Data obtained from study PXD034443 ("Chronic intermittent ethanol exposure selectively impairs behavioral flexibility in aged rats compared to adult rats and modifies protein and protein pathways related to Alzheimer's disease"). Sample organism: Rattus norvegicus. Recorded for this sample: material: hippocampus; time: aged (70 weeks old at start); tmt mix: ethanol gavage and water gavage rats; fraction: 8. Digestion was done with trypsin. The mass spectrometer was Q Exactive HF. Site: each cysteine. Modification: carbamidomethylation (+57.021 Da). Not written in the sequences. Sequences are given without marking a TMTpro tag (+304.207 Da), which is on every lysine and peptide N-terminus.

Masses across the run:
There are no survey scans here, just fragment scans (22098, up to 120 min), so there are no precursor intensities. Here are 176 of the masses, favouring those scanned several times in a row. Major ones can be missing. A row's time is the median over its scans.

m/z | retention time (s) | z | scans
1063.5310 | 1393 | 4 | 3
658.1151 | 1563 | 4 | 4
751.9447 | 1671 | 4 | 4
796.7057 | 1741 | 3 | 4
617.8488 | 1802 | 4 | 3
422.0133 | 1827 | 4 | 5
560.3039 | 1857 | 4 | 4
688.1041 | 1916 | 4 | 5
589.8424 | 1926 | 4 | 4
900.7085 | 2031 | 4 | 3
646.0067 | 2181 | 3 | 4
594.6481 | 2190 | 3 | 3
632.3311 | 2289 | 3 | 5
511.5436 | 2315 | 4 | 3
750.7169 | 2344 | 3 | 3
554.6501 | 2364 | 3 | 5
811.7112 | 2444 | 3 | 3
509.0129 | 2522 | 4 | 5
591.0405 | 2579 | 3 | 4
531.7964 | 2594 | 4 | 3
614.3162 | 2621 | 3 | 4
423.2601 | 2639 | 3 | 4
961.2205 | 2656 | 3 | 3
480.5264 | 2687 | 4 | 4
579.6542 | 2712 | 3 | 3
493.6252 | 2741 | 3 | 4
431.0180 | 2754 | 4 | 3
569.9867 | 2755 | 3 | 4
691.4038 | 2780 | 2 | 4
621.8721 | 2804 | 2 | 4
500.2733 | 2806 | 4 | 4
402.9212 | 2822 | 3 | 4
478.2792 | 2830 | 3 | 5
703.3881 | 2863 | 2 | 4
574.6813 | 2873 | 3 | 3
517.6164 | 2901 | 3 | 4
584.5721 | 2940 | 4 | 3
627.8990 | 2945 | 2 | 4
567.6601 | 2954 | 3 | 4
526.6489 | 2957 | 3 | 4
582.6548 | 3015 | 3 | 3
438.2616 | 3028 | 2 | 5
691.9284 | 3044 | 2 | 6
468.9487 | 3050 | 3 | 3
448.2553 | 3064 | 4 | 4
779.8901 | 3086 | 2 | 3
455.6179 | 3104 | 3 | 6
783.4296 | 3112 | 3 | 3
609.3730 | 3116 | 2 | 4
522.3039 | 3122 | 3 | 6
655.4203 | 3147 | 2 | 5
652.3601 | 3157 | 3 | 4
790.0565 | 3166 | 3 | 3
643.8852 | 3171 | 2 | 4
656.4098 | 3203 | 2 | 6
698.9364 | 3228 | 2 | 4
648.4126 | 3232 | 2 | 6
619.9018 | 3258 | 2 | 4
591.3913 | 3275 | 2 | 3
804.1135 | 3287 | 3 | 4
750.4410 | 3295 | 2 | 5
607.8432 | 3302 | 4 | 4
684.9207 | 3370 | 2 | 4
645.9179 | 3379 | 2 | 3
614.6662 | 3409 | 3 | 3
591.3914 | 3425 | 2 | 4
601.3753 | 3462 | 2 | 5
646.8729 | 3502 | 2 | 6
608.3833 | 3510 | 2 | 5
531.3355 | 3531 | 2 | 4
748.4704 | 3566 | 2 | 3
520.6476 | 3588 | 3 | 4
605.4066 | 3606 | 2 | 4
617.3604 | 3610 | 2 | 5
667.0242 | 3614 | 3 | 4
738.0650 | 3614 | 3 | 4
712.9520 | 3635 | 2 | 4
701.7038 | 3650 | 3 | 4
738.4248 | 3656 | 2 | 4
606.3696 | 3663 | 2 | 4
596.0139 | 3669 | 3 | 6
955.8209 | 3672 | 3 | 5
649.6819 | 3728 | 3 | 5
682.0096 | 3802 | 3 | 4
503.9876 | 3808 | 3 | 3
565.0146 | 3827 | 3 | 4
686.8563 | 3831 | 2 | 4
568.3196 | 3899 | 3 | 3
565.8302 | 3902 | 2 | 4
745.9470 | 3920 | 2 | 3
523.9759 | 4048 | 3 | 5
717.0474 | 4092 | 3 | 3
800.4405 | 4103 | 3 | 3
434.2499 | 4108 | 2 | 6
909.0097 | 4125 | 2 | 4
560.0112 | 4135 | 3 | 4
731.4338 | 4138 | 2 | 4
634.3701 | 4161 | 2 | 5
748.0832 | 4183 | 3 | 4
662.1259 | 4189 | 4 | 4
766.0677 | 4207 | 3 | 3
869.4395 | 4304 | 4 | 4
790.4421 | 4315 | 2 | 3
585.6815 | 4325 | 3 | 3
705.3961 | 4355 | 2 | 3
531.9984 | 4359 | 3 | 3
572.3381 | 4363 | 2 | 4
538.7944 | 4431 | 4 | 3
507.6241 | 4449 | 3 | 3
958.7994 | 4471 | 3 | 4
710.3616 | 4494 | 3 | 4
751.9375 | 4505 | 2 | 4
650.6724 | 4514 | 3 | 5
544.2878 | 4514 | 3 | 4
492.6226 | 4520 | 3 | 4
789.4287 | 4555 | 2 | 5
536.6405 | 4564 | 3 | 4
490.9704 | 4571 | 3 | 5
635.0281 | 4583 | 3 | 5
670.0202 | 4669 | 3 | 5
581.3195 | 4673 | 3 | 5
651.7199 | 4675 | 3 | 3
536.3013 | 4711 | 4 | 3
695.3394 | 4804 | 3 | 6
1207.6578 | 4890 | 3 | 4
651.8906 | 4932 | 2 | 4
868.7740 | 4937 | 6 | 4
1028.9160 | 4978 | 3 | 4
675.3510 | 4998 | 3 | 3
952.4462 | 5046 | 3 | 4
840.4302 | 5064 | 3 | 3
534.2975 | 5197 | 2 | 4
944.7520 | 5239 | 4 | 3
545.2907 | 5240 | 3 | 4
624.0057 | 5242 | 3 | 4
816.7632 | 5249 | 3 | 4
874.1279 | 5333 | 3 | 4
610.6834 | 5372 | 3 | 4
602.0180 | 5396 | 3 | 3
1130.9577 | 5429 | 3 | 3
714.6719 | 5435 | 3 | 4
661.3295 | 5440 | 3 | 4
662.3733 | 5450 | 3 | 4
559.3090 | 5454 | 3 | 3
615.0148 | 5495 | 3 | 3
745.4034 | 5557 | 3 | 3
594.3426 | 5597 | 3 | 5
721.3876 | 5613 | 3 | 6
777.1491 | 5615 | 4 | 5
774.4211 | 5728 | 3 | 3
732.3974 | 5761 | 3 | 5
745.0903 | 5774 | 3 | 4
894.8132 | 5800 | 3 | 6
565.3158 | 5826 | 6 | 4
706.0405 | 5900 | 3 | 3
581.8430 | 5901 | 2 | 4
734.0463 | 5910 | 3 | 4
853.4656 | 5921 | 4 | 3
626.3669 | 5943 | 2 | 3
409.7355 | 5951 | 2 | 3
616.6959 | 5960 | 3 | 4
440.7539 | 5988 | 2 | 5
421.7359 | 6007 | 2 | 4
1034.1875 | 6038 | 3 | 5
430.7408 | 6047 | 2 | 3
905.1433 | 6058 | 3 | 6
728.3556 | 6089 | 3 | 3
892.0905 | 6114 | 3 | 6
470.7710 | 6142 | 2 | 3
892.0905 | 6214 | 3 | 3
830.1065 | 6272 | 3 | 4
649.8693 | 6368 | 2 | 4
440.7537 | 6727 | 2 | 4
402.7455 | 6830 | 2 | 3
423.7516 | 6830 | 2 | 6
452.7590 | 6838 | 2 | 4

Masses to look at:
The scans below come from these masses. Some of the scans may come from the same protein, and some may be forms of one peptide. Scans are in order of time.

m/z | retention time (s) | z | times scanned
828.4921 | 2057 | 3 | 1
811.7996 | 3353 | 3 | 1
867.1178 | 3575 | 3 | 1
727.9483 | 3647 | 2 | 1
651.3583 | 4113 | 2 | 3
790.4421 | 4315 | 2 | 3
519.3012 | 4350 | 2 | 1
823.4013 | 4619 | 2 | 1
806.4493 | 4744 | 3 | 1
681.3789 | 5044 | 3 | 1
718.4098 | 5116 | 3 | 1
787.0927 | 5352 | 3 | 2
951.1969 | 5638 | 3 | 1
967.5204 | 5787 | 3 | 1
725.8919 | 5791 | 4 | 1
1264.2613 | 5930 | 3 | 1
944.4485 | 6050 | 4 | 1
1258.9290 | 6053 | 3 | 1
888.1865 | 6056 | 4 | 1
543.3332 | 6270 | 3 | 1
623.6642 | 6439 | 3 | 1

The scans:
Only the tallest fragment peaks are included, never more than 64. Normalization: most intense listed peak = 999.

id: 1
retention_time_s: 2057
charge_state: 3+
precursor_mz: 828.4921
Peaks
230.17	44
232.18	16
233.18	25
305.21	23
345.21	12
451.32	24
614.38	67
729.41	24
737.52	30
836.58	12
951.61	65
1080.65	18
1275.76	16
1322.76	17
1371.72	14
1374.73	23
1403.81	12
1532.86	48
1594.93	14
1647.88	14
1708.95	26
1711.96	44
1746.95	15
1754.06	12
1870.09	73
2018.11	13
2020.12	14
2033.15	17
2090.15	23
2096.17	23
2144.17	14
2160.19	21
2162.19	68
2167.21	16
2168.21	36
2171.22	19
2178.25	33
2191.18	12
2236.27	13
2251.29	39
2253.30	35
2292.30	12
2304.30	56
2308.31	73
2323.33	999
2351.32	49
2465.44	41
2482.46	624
Assignments:
451.32 → y1 +K
614.38 → y2 +Y
729.41 → y3 +D
1275.76 → y5 +NK
1403.81 → y6 +Q
1532.86 → y7 +E
1647.88 → y8 +D
1746.95 → y9 +V
737.52 → b1 +K
836.58 → b2 +V
951.61 → b3 +D
1080.65 → b4 +E
1322.76 → b6 +QN
1870.09 → b8 +KD
2033.15 → b9 +Y
305.21 → tag ion
Matches:
* KVDEQNKDYK: confident
Source protein: Unconventional myosin-Va (Myo5a, Q9QYF3)

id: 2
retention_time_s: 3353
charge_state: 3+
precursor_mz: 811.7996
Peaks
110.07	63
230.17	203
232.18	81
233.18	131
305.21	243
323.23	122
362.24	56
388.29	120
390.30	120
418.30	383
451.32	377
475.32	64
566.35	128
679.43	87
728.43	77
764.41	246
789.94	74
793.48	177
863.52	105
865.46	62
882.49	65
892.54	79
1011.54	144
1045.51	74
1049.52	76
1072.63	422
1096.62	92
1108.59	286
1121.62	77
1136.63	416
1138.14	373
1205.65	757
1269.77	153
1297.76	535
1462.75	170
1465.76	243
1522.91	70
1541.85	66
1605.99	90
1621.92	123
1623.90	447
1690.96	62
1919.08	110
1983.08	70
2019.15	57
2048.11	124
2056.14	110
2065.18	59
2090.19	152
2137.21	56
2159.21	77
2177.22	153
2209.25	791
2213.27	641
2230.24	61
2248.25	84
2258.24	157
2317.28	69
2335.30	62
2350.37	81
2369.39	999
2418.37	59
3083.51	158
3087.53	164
Assignments:
451.32 → y1 +K
566.35 → y2 +D
679.43 → y3 +L
793.48 → y4 +N
892.54 → y5 +V
1136.63 → y7 +PM[+15.9949]
362.24 → b1 +G
475.32 → b2 +L
764.41 → b5 +SSD
865.46 → b6 +T
1297.76 → b7 +K
1541.85 → b9 +PM[+15.9949]
1983.08 → b13
1072.63 → y7-CH4SO
1605.99 → y9-CH4SO
1623.90 → b10-NH3
1690.96 → b11-CH4SO
1919.08 → b13-CH4SO
1269.77 → a7
305.21 → tag ion
Matches:
* GLSSDTKPM[+15.9949]VNLDK: confident
Source protein: SAP domain-containing ribonucleoprotein (Sarnp, Q498U4)

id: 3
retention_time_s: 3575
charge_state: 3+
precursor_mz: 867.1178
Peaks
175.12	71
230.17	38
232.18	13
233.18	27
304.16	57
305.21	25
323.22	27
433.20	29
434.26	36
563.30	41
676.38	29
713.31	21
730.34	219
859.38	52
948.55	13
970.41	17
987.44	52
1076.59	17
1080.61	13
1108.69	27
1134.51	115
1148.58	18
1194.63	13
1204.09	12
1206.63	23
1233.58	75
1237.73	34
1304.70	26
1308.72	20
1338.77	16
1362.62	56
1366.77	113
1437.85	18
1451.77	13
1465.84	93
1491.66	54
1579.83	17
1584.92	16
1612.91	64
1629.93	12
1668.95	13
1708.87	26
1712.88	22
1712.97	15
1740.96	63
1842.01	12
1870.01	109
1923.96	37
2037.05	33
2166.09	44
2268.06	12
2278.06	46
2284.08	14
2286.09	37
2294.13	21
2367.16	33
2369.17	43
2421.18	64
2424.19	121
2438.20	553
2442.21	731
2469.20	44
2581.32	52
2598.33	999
Assignments:
175.12 → y1 +R
304.16 → y2 +E
433.20 → y3 +E
730.34 → y6 +PAE
859.38 → y7 +E
987.44 → y8 +Q
1134.51 → y9 +F
1233.58 → y10 +V
1362.62 → y11 +E
1491.66 → y12 +E
1923.96 → y13 +K
2037.05 → y14 +I
2166.09 → y15 +E
434.26 → b1 +E
563.30 → b2 +E
676.38 → b3 +I
1108.69 → b4 +K
1237.73 → b5 +E
1366.77 → b6 +E
1465.84 → b7 +V
1612.91 → b8 +F
1740.96 → b9 +Q
1870.01 → b10 +E
713.31 → y6-NH3
970.41 → y8-NH3
1338.77 → a6
1437.85 → a7
1584.92 → a8
1712.97 → a9
1842.01 → a10
305.21 → tag ion
Matches:
* EEIKEEVFQEPAEEER: confident
Source protein: RNA binding motif protein 27 (Rbm27, A0ABK0L4J7)

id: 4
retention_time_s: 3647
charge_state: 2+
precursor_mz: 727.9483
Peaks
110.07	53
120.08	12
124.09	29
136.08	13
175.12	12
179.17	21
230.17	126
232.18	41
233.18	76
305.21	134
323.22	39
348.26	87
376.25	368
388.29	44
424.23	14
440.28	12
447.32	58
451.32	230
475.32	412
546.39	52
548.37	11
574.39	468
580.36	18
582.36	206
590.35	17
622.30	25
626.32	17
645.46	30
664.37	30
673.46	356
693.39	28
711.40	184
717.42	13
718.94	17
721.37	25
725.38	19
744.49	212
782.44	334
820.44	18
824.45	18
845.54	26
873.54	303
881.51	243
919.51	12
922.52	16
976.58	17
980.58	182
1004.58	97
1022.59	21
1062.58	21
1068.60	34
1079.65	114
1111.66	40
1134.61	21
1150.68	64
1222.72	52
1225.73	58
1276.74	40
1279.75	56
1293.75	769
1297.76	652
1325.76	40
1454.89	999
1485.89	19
Assignments:
451.32 → y1 +K
582.36 → y2 +M
711.40 → y3 +E
782.44 → y4 +A
881.51 → y5 +V
980.58 → y6 +V
1079.65 → y7 +V
376.25 → b1 +A
475.32 → b2 +V
574.39 → b3 +V
673.46 → b4 +V
744.49 → b5 +A
873.54 → b6 +E
1004.58 → b7 +M
693.39 → y3-H2O
348.26 → a1
447.32 → a2
546.39 → a3
645.46 → a4
845.54 → a6
976.58 → a7
718.94 → precursor-H2O++
1454.89 → precursor
305.21 → tag ion
Matches:
* AVVVAEMK: confident
Source protein: Argininosuccinate lyase (Asl, P20673)

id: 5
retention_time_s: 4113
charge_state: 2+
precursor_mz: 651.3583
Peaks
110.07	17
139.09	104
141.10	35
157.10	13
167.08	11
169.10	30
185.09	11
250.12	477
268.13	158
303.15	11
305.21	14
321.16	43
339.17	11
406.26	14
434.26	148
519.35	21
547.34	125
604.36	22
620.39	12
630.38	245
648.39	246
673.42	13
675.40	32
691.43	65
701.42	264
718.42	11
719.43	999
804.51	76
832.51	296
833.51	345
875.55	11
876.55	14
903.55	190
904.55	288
Assignments: nothing assigned
Matches: not identified

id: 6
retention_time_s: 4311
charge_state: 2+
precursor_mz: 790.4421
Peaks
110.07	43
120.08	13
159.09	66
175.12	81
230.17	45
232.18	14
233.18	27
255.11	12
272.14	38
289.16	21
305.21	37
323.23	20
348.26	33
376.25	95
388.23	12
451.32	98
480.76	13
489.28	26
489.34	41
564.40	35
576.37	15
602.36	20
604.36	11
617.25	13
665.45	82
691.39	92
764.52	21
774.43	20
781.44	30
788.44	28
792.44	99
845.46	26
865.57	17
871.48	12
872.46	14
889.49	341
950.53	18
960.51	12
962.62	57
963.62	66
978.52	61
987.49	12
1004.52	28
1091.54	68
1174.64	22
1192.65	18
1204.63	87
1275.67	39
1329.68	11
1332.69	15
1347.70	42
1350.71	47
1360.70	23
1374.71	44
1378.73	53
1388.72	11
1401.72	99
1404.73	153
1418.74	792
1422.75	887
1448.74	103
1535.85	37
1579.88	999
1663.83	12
Assignments:
175.12 → y1 +R
289.16 → y2 +N
388.23 → y3 +V
489.28 → y4 +T
602.36 → y5 +L
788.44 → y6 +W
889.49 → y7 +T
1004.52 → y8 +D
1204.63 → y10 +IS
376.25 → b1 +A
489.34 → b2 +I
576.37 → b3 +S
691.39 → b4 +D
792.44 → b5 +T
978.52 → b6 +W
1192.65 → b8 +LT
272.14 → y2-NH3
871.48 → y7-H2O
872.46 → y7-NH3
987.49 → y8-NH3
774.43 → b5-H2O
960.51 → b6-H2O
1174.64 → b8-H2O
348.26 → a1
950.53 → a6
781.44 → precursor-H2O++
1579.88 → precursor
159.09 → immonium W
305.21 → tag ion
Matches:
* AISDTWLTVNR: confident
Source protein: Islet cell autoantigen 1 (Ica1, Q63054)

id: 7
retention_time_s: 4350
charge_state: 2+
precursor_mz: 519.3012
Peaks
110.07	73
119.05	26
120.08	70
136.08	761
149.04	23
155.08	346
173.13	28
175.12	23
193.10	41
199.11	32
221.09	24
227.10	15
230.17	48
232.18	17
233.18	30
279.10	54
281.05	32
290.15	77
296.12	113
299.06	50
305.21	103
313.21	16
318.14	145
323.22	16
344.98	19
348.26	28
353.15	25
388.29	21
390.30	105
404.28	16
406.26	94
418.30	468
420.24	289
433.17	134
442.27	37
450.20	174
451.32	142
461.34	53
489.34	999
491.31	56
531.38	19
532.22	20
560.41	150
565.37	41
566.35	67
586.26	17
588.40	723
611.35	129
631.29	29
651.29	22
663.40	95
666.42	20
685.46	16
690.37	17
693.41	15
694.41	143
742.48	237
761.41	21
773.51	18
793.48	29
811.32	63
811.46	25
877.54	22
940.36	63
Assignments:
296.12 → y2 +YN
353.15 → y3 +G
450.20 → y4 +P
418.30 → b1 +L
489.34 → b2 +A
588.40 → b3 +V
685.46 → b4 +P
742.48 → b5 +G
279.10 → y2-NH3
433.17 → y4-NH3
390.30 → a1
461.34 → a2
560.41 → a3
155.08 → int. PG
193.10 → int. GY-CO
221.09 → int. GY
318.14 → int. PGY
136.08 → immonium Y
305.21 → tag ion
Matches:
* LAVPGYN: confident
Source protein: Cytochrome c oxidase copper chaperone COX11 (Cox11, D3ZNJ0)

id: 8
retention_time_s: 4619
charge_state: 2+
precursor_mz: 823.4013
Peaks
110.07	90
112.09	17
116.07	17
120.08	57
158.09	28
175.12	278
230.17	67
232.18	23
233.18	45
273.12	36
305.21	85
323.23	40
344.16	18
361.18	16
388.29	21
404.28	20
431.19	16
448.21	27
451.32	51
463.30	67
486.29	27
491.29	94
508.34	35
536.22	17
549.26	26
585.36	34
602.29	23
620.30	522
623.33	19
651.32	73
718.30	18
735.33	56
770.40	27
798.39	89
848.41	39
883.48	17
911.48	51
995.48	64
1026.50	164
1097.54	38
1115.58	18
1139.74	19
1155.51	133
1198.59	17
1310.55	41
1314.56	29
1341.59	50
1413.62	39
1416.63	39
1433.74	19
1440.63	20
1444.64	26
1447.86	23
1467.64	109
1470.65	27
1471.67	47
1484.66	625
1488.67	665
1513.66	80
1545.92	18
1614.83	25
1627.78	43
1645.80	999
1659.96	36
Assignments:
175.12 → y1 +R
361.18 → y3 +AD
448.21 → y4 +S
549.26 → y5 +T
620.30 → y6 +A
735.33 → y7 +D
848.41 → y8 +L
995.48 → y9 +F
1155.51 → y10 +C
491.29 → b1 +W
651.32 → b2 +C
798.39 → b3 +F
911.48 → b4 +L
1026.50 → b5 +D
1097.54 → b6 +A
1198.59 → b7 +T
158.09 → y1-NH3
273.12 → y2-NH3
344.16 → y3-NH3
431.19 → y4-NH3
602.29 → y6-H2O
718.30 → y7-NH3
463.30 → a1
623.33 → a2
770.40 → a3
883.48 → a4
1645.80 → precursor
536.22 → int. CFLD
112.09 → immonium R-NH3
120.08 → immonium F
305.21 → tag ion
Matches:
* WCFLDATSADR: confident
Source protein: Diacylglycerol kinase iota (Dgki, F1MAB7)

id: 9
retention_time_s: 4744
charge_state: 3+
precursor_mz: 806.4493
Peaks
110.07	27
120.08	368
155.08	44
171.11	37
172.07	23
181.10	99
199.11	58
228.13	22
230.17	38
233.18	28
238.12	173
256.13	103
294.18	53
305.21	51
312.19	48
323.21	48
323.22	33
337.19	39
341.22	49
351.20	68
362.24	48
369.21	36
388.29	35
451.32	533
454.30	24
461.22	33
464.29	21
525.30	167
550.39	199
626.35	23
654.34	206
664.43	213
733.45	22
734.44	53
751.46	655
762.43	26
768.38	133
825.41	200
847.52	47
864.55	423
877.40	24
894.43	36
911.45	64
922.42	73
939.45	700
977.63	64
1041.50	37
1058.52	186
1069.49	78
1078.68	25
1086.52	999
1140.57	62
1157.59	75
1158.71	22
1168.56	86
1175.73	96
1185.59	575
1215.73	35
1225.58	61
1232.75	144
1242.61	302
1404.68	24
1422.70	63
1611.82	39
Assignments: nothing assigned
Matches: unassigned

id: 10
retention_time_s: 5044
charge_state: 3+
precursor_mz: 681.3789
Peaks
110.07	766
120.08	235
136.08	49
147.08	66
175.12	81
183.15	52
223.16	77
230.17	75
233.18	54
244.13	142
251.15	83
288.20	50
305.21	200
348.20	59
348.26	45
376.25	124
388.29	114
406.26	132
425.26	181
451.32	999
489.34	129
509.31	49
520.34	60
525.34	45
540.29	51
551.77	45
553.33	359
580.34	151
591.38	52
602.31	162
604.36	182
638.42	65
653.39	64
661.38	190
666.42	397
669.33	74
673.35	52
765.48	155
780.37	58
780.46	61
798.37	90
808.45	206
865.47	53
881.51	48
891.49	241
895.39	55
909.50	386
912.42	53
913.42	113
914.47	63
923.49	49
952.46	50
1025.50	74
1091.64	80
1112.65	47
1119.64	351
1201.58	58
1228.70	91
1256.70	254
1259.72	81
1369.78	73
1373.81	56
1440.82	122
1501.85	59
Assignments: nothing assigned
Matches: no confident match

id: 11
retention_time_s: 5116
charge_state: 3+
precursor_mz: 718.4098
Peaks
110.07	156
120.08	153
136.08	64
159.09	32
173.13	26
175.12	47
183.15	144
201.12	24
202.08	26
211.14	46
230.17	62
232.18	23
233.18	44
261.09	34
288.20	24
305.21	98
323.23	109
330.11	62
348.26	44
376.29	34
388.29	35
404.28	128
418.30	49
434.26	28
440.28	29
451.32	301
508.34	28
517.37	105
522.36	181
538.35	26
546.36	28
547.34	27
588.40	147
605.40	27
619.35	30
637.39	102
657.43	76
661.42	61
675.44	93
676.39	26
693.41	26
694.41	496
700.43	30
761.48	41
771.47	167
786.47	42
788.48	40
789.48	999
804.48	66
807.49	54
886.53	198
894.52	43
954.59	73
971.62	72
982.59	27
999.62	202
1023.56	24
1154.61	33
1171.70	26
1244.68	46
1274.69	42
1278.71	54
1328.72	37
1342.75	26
Assignments:
451.32 → y1 +K
522.36 → y2 +A
637.39 → y3 +N[+0.9840]
694.41 → y4 +G
807.49 → y5 +I
894.52 → y6 +S
1023.56 → y7 +E
1154.61 → y8 +M
404.28 → b1 +V
517.37 → b2 +L
588.40 → b3 +A
675.44 → b4 +S
789.48 → b5 +N
886.53 → b6 +P
999.62 → b7 +I
676.39 → y4-H2O
657.43 → b4-H2O
771.47 → b5-H2O
982.59 → b7-NH3
1328.72 → b10-H2O
376.29 → a1
761.48 → a5
971.62 → a7
173.13 → int. SI-CO
183.15 → int. PI-CO
201.12 → int. SI
202.08 → int. SN
211.14 → int. PI
261.09 → int. ME
305.21 → tag ion
Matches:
* VLASNPIMESIGN[+0.9840]AK: confident
Source protein: Unconventional myosin-Va (Myo5a, Q9QYF3)

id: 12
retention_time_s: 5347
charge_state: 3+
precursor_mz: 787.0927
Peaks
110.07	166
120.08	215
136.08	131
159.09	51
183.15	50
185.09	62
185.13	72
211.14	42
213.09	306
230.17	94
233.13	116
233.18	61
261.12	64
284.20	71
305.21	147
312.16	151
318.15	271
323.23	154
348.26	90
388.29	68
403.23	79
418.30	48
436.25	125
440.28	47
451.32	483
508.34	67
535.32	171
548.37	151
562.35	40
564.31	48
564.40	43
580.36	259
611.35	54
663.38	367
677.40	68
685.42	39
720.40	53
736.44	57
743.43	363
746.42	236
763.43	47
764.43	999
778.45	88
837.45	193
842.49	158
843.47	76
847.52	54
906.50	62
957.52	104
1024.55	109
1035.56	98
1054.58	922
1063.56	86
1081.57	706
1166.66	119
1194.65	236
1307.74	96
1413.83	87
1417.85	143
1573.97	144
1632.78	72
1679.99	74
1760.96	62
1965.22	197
Assignments:
451.32 → y1 +K
611.35 → y2 +C
837.45 → y4 +PE
436.25 → b1 +M
564.31 → b2 +Q
677.40 → b3 +L
778.45 → b4 +T
906.50 → b5 +Q
120.08 → immonium F
305.21 → tag ion
Matches:
* MQLTQQLDLFPECK: probable
Source protein: EKC/KEOPS complex subunit Tprkb (Tprkb, Q5PQR8)

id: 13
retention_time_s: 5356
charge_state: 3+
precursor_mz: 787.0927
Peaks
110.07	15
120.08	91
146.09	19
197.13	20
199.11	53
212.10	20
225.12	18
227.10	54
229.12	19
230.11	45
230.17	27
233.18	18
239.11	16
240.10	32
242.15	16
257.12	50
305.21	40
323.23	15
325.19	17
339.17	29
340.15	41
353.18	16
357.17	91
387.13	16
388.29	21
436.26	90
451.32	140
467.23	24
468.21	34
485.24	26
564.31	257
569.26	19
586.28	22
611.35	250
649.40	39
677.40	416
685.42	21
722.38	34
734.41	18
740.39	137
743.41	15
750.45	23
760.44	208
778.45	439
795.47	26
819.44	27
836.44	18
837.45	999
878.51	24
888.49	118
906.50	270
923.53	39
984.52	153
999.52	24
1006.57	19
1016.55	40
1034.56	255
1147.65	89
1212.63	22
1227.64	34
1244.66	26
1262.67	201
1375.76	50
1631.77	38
The same precursor as scan 12 and at about the same time. Recurring here: scan 12's b1, b2, b3, b4, b5, y1, y2 and y4.
Assignments:
451.32 → y1 +K
611.35 → y2 +C
740.39 → y3 +E
837.45 → y4 +P
984.52 → y5 +F
1212.63 → y7 +DL
436.26 → b1 +M
564.31 → b2 +Q
677.40 → b3 +L
778.45 → b4 +T
906.50 → b5 +Q
1034.56 → b6 +Q
1147.65 → b7 +L
1262.67 → b8 +D
1375.76 → b9 +L
722.38 → y3-H2O
819.44 → y4-H2O
760.44 → b4-H2O
888.49 → b5-H2O
1016.55 → b6-H2O
1244.66 → b8-H2O
649.40 → a3
750.45 → a4
878.51 → a5
1006.57 → a6
199.11 → int. PE-CO
212.10 → int. TQ-H2O
227.10 → int. PE
229.12 → int. LD
230.11 → int. TQ
242.15 → int. QL
257.12 → int. QQ
357.17 → int. QLD
387.13 → int. PEC
485.24 → int. QQLD
120.08 → immonium F
305.21 → tag ion
Matches:
* MQLTQQLDLFPECK: confident
Source protein: EKC/KEOPS complex subunit Tprkb (Tprkb, Q5PQR8)

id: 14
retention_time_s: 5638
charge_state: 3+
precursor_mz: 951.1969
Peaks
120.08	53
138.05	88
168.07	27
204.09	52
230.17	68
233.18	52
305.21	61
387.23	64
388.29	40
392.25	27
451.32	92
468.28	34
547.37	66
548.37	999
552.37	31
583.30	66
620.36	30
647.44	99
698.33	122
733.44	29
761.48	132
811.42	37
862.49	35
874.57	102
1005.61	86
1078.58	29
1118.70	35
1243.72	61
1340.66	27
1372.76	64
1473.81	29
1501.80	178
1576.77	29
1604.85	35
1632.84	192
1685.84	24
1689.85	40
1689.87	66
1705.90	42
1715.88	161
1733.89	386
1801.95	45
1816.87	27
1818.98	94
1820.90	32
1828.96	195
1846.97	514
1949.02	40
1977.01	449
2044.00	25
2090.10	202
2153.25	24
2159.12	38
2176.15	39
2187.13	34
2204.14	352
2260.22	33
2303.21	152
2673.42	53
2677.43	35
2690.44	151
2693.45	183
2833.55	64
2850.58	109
Assignments:
451.32 → y1 +K
548.37 → y2 +P
647.44 → y3 +V
761.48 → y4 +N
874.57 → y5 +L
1005.61 → y6 +M
1118.70 → y7 +L
468.28 → b1 +Y
583.30 → b2 +D
698.33 → b3 +D
811.42 → b4 +L
1243.72 → b5 +K
1372.76 → b6 +E
1501.80 → b7 +E
1632.84 → b8 +M
1733.89 → b9 +T
1846.97 → b10 +L
1715.88 → b9-H2O
1828.96 → b10-H2O
2187.13 → b13-H2O
1473.81 → a7
1604.85 → a8
1705.90 → a9
1818.98 → a10
305.21 → tag ion
Matches:
* YDDLKEEMTLMLNVPK: confident
Source protein: Unconventional myosin-Va (Myo5a, Q9QYF3)

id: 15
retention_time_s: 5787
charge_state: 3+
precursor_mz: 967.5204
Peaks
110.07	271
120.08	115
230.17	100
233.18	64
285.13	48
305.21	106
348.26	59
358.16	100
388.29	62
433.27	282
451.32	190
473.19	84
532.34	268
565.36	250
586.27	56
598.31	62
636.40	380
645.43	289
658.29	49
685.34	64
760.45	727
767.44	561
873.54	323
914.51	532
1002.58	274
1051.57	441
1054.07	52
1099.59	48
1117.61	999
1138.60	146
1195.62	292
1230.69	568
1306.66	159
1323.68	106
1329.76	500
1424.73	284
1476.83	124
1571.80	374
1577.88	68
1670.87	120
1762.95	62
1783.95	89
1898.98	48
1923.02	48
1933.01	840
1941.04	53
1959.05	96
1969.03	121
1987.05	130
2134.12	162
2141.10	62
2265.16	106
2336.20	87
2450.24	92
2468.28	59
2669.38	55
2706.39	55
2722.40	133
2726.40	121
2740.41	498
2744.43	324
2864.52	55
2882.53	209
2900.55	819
Assignments:
451.32 → y1 +K
565.36 → y2 +N
636.40 → y3 +A
767.44 → y4 +M
914.51 → y5 +F
1051.57 → y6 +H
1138.60 → y7 +S
1195.62 → y8 +G
598.31 → y8++
1323.68 → y9 +Q
1424.73 → y10 +T
1571.80 → y11 +F
1670.87 → y12 +V
1783.95 → y13 +L
1898.98 → y14 +D
2141.10 → y16 +LE
2468.28 → y19 +VLD
433.27 → b1 +Q
532.34 → b2 +V
645.43 → b3 +L
760.45 → b4 +D
873.54 → b5 +L
1002.58 → b6 +E
1117.61 → b7 +D
1230.69 → b8 +L
1329.76 → b9 +V
1476.83 → b10 +F
1577.88 → b11 +T
1762.95 → b13 +QG
1987.05 → b15 +SH
2134.12 → b16 +F
2265.16 → b17 +M
2336.20 → b18 +A
2450.24 → b19 +N
1306.66 → y9-NH3
1099.59 → b7-H2O
1969.03 → b15-H2O
1959.05 → a15
2900.55 → precursor
285.13 → int. HF
358.16 → int. DLE
473.19 → int. DLED
110.07 → immonium H
120.08 → immonium F
305.21 → tag ion
Matches:
* QVLDLEDLVFTQGSHFMANK: confident
Source protein: U5 small nuclear ribonucleoprotein 200 kDa helicase (Snrnp200, F1LNJ2)

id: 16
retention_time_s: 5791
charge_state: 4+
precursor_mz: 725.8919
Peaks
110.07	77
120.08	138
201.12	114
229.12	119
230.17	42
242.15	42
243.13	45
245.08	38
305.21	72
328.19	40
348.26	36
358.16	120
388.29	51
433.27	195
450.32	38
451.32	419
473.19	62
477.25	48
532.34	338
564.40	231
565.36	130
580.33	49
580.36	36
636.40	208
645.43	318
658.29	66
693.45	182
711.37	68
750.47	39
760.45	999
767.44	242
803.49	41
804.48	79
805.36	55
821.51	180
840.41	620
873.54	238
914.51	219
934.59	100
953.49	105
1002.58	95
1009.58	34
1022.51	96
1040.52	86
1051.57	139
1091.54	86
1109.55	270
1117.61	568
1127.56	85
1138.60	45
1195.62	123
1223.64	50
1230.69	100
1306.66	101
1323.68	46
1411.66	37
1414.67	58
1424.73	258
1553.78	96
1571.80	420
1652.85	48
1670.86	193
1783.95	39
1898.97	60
Same neutral mass as scan 15, in a different charge state and at about the same time. Recurring here: scan 15's y7, y8, y9, y10, y11, y12, y13 and y14.
Assignments:
451.32 → y1 +K
565.36 → y2 +N
636.40 → y3 +A
767.44 → y4 +M
914.51 → y5 +F
1051.57 → y6 +H
1138.60 → y7 +S
1195.62 → y8 +G
1323.68 → y9 +Q
1424.73 → y10 +T
1571.80 → y11 +F
1670.86 → y12 +V
1783.95 → y13 +L
1898.97 → y14 +D
433.27 → b1 +Q
532.34 → b2 +V
645.43 → b3 +L
760.45 → b4 +D
873.54 → b5 +L
1002.58 → b6 +E
1117.61 → b7 +D
1230.69 → b8 +L
1306.66 → y9-NH3
1553.78 → y11-H2O
1652.85 → y12-H2O
201.12 → int. LD-CO
229.12 → int. LD
243.13 → int. LE
245.08 → int. ED
328.19 → int. VLD
358.16 → int. DLE
473.19 → int. DLED
110.07 → immonium H
120.08 → immonium F
305.21 → tag ion
Matches:
* QVLDLEDLVFTQGSHFMANK: confident
Source protein: U5 small nuclear ribonucleoprotein 200 kDa helicase (Snrnp200, F1LNJ2)

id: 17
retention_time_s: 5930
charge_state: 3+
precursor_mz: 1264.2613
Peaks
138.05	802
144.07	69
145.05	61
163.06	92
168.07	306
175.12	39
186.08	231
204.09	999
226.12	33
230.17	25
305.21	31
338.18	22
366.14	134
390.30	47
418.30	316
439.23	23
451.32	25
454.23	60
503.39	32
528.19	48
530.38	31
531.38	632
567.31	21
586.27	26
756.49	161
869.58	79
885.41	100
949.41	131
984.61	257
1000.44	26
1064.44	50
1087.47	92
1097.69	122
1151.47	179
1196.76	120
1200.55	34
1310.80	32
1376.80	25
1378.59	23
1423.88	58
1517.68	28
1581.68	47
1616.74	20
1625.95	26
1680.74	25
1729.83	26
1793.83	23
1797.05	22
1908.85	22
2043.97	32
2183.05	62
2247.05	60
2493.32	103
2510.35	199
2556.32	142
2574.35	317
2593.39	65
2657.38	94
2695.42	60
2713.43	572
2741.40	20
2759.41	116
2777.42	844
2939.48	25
Assignments:
175.12 → y1 +R
338.18 → y2 +Y
439.23 → y3 +T
586.27 → y4 +M[+15.9949]
949.41 → y7 +SFE
1064.44 → y8 +D
1151.47 → y9 +S
1378.59 → y11 +NI
2043.97 → y17
418.30 → b1 +L
531.38 → b2 +L
756.49 → b4 +PQ
869.58 → b5 +I
984.61 → b6 +D
1097.69 → b7 +I
1196.76 → b8 +V
1310.80 → b9 +N
1423.88 → b10 +I
1625.95 → b12 +SD
885.41 → y7-CH4SO
1000.44 → y8-CH4SO
1087.47 → y9-CH4SO
1200.55 → y10-CH4SO
390.30 → a1
503.39 → a2
138.05 → ox HexNAc fragment
144.07 → ox HexNAc fragment
168.07 → ox HexNAc-2H2O
186.08 → ox HexNAc-H2O
204.09 → ox HexNAc
366.14 → ox HexHexNAc
528.19 → ox Hex2HexNAc
2574.35 → Y0
2777.42 → Y1
226.12 → int. PQ
454.23 → int. PQID
567.31 → int. PQIDI
305.21 → tag ion
Matches:
* LLPQIDIVN[+1216.4229]ISDSFEM[+15.9949]TYR: probable
Source protein: Glutamate receptor 1 (Gria1, P19490)

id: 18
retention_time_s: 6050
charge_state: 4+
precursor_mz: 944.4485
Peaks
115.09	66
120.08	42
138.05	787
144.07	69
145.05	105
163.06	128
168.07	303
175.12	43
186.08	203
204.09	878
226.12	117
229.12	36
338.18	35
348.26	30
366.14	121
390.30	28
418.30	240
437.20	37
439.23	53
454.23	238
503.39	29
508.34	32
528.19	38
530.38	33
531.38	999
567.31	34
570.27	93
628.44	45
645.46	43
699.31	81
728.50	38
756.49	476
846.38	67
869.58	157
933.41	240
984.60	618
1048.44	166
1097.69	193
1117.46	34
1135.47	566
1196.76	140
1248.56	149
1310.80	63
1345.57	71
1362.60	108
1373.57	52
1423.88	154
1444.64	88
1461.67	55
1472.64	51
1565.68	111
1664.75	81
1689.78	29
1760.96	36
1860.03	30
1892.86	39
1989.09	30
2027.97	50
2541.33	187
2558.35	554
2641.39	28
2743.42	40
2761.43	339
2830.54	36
Assignments:
175.12 → y1 +R
338.18 → y2 +Y
439.23 → y3 +T
570.27 → y4 +M
699.31 → y5 +E
846.38 → y6 +F
933.41 → y7 +S
1048.44 → y8 +D
1135.47 → y9 +S
1248.56 → y10 +I
1362.60 → y11 +N
1461.67 → y12 +V
1689.78 → y14 +DI
2027.97 → y17 +PQI
418.30 → b1 +L
531.38 → b2 +L
628.44 → b3 +P
756.49 → b4 +Q
869.58 → b5 +I
984.60 → b6 +D
1097.69 → b7 +I
1196.76 → b8 +V
1310.80 → b9 +N
1423.88 → b10 +I
1860.03 → b14
1989.09 → b15 +E
1117.46 → y9-H2O
1345.57 → y11-NH3
1444.64 → y12-NH3
390.30 → a1
503.39 → a2
728.50 → a4
138.05 → ox HexNAc fragment
144.07 → ox HexNAc fragment
168.07 → ox HexNAc-2H2O
186.08 → ox HexNAc-H2O
204.09 → ox HexNAc
366.14 → ox HexHexNAc
528.19 → ox Hex2HexNAc
2558.35 → Y0
2761.43 → Y1
226.12 → int. PQ
229.12 → int. ID
454.23 → int. PQID
567.31 → int. PQIDI
120.08 → immonium F
Matches:
* LLPQIDIVN[+1216.4229]ISDSFEMTYR: probable
Source protein: Glutamate receptor 1 (Gria1, P19490)

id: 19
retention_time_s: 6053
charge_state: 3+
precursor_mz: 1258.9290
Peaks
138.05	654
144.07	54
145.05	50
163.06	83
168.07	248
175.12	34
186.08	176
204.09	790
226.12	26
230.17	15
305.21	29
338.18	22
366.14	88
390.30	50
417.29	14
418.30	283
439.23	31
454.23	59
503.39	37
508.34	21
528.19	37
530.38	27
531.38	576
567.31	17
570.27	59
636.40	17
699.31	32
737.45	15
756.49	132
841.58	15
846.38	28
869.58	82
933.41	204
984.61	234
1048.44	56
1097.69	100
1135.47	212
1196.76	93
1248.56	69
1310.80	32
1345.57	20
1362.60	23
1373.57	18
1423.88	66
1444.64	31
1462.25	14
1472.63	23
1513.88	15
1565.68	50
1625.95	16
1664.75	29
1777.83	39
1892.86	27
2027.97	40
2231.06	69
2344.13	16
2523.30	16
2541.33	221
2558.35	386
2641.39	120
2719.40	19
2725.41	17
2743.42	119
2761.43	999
Assignments:
175.12 → y1 +R
338.18 → y2 +Y
439.23 → y3 +T
570.27 → y4 +M
699.31 → y5 +E
846.38 → y6 +F
933.41 → y7 +S
1048.44 → y8 +D
1135.47 → y9 +S
1248.56 → y10 +I
1362.60 → y11 +N
2027.97 → y17
418.30 → b1 +L
531.38 → b2 +L
756.49 → b4 +PQ
869.58 → b5 +I
984.61 → b6 +D
1097.69 → b7 +I
1196.76 → b8 +V
1310.80 → b9 +N
1423.88 → b10 +I
1625.95 → b12 +SD
1345.57 → y11-NH3
1444.64 → y12-NH3
390.30 → a1
503.39 → a2
841.58 → a5
138.05 → ox HexNAc fragment
144.07 → ox HexNAc fragment
168.07 → ox HexNAc-2H2O
186.08 → ox HexNAc-H2O
204.09 → ox HexNAc
366.14 → ox HexHexNAc
528.19 → ox Hex2HexNAc
2558.35 → Y0
2761.43 → Y1
226.12 → int. PQ
454.23 → int. PQID
567.31 → int. PQIDI
305.21 → tag ion
Matches:
* LLPQIDIVN[+1216.4229]ISDSFEMTYR: probable
Source protein: Glutamate receptor 1 (Gria1, P19490)

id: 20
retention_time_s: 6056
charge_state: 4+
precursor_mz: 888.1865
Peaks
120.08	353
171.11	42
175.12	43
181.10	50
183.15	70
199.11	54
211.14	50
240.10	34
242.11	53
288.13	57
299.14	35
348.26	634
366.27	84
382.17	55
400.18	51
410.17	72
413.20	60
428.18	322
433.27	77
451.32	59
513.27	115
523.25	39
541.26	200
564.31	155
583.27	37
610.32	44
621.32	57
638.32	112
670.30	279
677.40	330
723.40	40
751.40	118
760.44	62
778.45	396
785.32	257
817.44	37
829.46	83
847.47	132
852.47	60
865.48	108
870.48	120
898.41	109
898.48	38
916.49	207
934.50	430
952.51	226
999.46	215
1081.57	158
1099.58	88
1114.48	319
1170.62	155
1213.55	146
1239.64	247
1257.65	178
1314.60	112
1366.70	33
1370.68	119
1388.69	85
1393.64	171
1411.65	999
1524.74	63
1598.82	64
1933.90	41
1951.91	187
Assignments:
175.12 → y1 +R
583.27 → y4 +YMN
670.30 → y5 +S
785.32 → y6 +D
898.41 → y7 +I
999.46 → y8 +T
1114.48 → y9 +D
1213.55 → y10 +V
1314.60 → y11 +T
1411.65 → y12 +P
1524.74 → y13 +I
1951.91 → y18
433.27 → b1 +Q
564.31 → b2 +M
677.40 → b3 +L
778.45 → b4 +T
865.48 → b5 +S
952.51 → b6 +S
1099.58 → b7 +F
1170.62 → b8 +A
1257.65 → b9 +S
1388.69 → b10 +M
1598.82 → b12 +PL
1393.64 → y12-H2O
1933.90 → y18-H2O
760.44 → b4-H2O
847.47 → b5-H2O
934.50 → b6-H2O
1081.57 → b7-H2O
1239.64 → b9-H2O
1370.68 → b10-H2O
171.11 → int. PT-CO
181.10 → int. PT-H2O
183.15 → int. PL-CO
199.11 → int. PT
211.14 → int. PL
242.11 → int. PGS
299.14 → int. PGSG
413.20 → int. PTVD
428.18 → int. PGSGE
541.26 → int. PGSGEI
120.08 → immonium F
Matches:
* QMLTSSFASMPLPGSGEIPTVDTIDSYMNR: confident
Source protein: High mobility group protein 20A (Hmg20a, A0A8I6ATE6)

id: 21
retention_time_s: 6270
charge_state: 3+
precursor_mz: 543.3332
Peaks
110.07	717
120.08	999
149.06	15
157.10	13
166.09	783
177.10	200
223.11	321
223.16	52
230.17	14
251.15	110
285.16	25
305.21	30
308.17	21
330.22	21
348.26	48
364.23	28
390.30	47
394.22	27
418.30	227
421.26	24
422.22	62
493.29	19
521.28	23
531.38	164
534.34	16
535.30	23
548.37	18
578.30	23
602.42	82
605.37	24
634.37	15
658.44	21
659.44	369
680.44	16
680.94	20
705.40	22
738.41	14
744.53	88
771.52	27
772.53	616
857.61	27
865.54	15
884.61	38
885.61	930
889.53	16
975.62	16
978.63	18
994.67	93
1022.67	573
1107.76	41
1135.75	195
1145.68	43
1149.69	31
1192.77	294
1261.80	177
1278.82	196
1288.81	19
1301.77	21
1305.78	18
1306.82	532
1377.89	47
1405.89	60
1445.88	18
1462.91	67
Assignments:
166.09 → y1 +F
223.11 → y2 +G
418.30 → b1 +I
531.38 → b2 +L
602.42 → b3 +A
659.44 → b4 +G
772.53 → b5 +I
885.61 → b6 +L
1022.67 → b7 +H
1135.75 → b8 +L
1192.77 → b9 +G
1306.82 → b10 +N
1405.89 → b11 +V
1462.91 → b12 +G
1288.81 → b10-H2O
1445.88 → b12-NH3
390.30 → a1
744.53 → a5
857.61 → a6
994.67 → a7
1107.76 → a8
1278.82 → a10
1377.89 → a11
157.10 → int. VG
223.16 → int. LH-CO
251.15 → int. LH
285.16 → int. LGN
308.17 → int. HLG
364.23 → int. ILH
421.26 → int. GILH
422.22 → int. HLGN
110.07 → immonium H
120.08 → immonium F
305.21 → tag ion
Matches:
* ILAGILHLGNVGF: confident
Source protein: Unconventional myosin-Va (Myo5a, Q9QYF3)

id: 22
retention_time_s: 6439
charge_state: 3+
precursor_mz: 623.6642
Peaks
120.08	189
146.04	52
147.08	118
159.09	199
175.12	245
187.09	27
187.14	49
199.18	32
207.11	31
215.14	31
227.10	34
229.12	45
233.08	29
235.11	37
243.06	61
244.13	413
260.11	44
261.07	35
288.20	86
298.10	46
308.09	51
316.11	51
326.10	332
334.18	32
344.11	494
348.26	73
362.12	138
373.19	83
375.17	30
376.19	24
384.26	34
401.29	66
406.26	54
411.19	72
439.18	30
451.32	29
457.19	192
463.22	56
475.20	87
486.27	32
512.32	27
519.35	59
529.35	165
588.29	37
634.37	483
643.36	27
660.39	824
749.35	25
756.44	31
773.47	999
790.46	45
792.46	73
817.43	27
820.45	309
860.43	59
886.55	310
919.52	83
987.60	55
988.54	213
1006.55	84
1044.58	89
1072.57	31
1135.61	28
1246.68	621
Assignments:
147.08 → y1 +Q
244.13 → y2 +P
375.17 → y3 +M
406.26 → b1 +T
519.35 → b2 +I
634.37 → b3 +D
820.45 → b4 +W
919.52 → b5 +V
1006.55 → b6 +S
227.10 → y2-NH3
988.54 → b6-H2O
1135.61 → b7-H2O
792.46 → a4
334.18 → int. VSF
376.19 → int. FVE
463.22 → int. SFVE
120.08 → immonium F
159.09 → immonium W
Matches:
* TIDWVSFVEIMPQ: confident
Source protein: ATP synthase peripheral stalk subunit d, mitochondrial (Atp5pd, P31399)

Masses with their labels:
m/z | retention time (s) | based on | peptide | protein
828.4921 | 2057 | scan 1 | KVDEQNKDYK | Myo5a
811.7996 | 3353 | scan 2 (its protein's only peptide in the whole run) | GLSSDTKPM[+15.9949]VNLDK | Sarnp (rests on one peptide)
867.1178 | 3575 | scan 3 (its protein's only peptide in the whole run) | EEIKEEVFQEPAEEER | Rbm27 (rests on one peptide)
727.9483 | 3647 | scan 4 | AVVVAEMK | Asl
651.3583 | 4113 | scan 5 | unknown | -
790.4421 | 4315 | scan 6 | AISDTWLTVNR | Ica1
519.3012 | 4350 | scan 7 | LAVPGYN | Cox11
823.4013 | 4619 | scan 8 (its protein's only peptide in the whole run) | WCFLDATSADR | Dgki (rests on one peptide)
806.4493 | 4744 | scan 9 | unknown | -
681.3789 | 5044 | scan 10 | unknown | -
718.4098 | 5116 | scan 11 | VLASNPIMESIGN[+0.9840]AK | Myo5a
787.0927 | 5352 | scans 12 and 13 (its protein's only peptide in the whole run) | MQLTQQLDLFPECK | Tprkb (rests on one peptide)
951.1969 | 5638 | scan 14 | YDDLKEEMTLMLNVPK | Myo5a
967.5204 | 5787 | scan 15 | QVLDLEDLVFTQGSHFMANK | Snrnp200
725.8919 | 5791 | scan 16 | QVLDLEDLVFTQGSHFMANK | Snrnp200
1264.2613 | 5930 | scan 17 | LLPQIDIVN[+1216.4229]ISDSFEM[+15.9949]TYR | Gria1
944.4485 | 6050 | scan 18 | LLPQIDIVN[+1216.4229]ISDSFEMTYR | Gria1
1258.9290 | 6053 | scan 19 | LLPQIDIVN[+1216.4229]ISDSFEMTYR | Gria1
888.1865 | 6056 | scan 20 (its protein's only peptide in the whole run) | QMLTSSFASMPLPGSGEIPTVDTIDSYMNR | Hmg20a (rests on one peptide)
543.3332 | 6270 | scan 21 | ILAGILHLGNVGF | Myo5a
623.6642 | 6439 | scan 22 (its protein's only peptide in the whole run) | TIDWVSFVEIMPQ | Atp5pd (rests on one peptide)

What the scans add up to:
- Scans 1, 11, 14 and 21: 4 peptides of Unconventional myosin-Va (Myo5a, Q9QYF3). These scans cover residues 196-210, 328-340, 935-944 and 1092-1107 of its 1828 residues.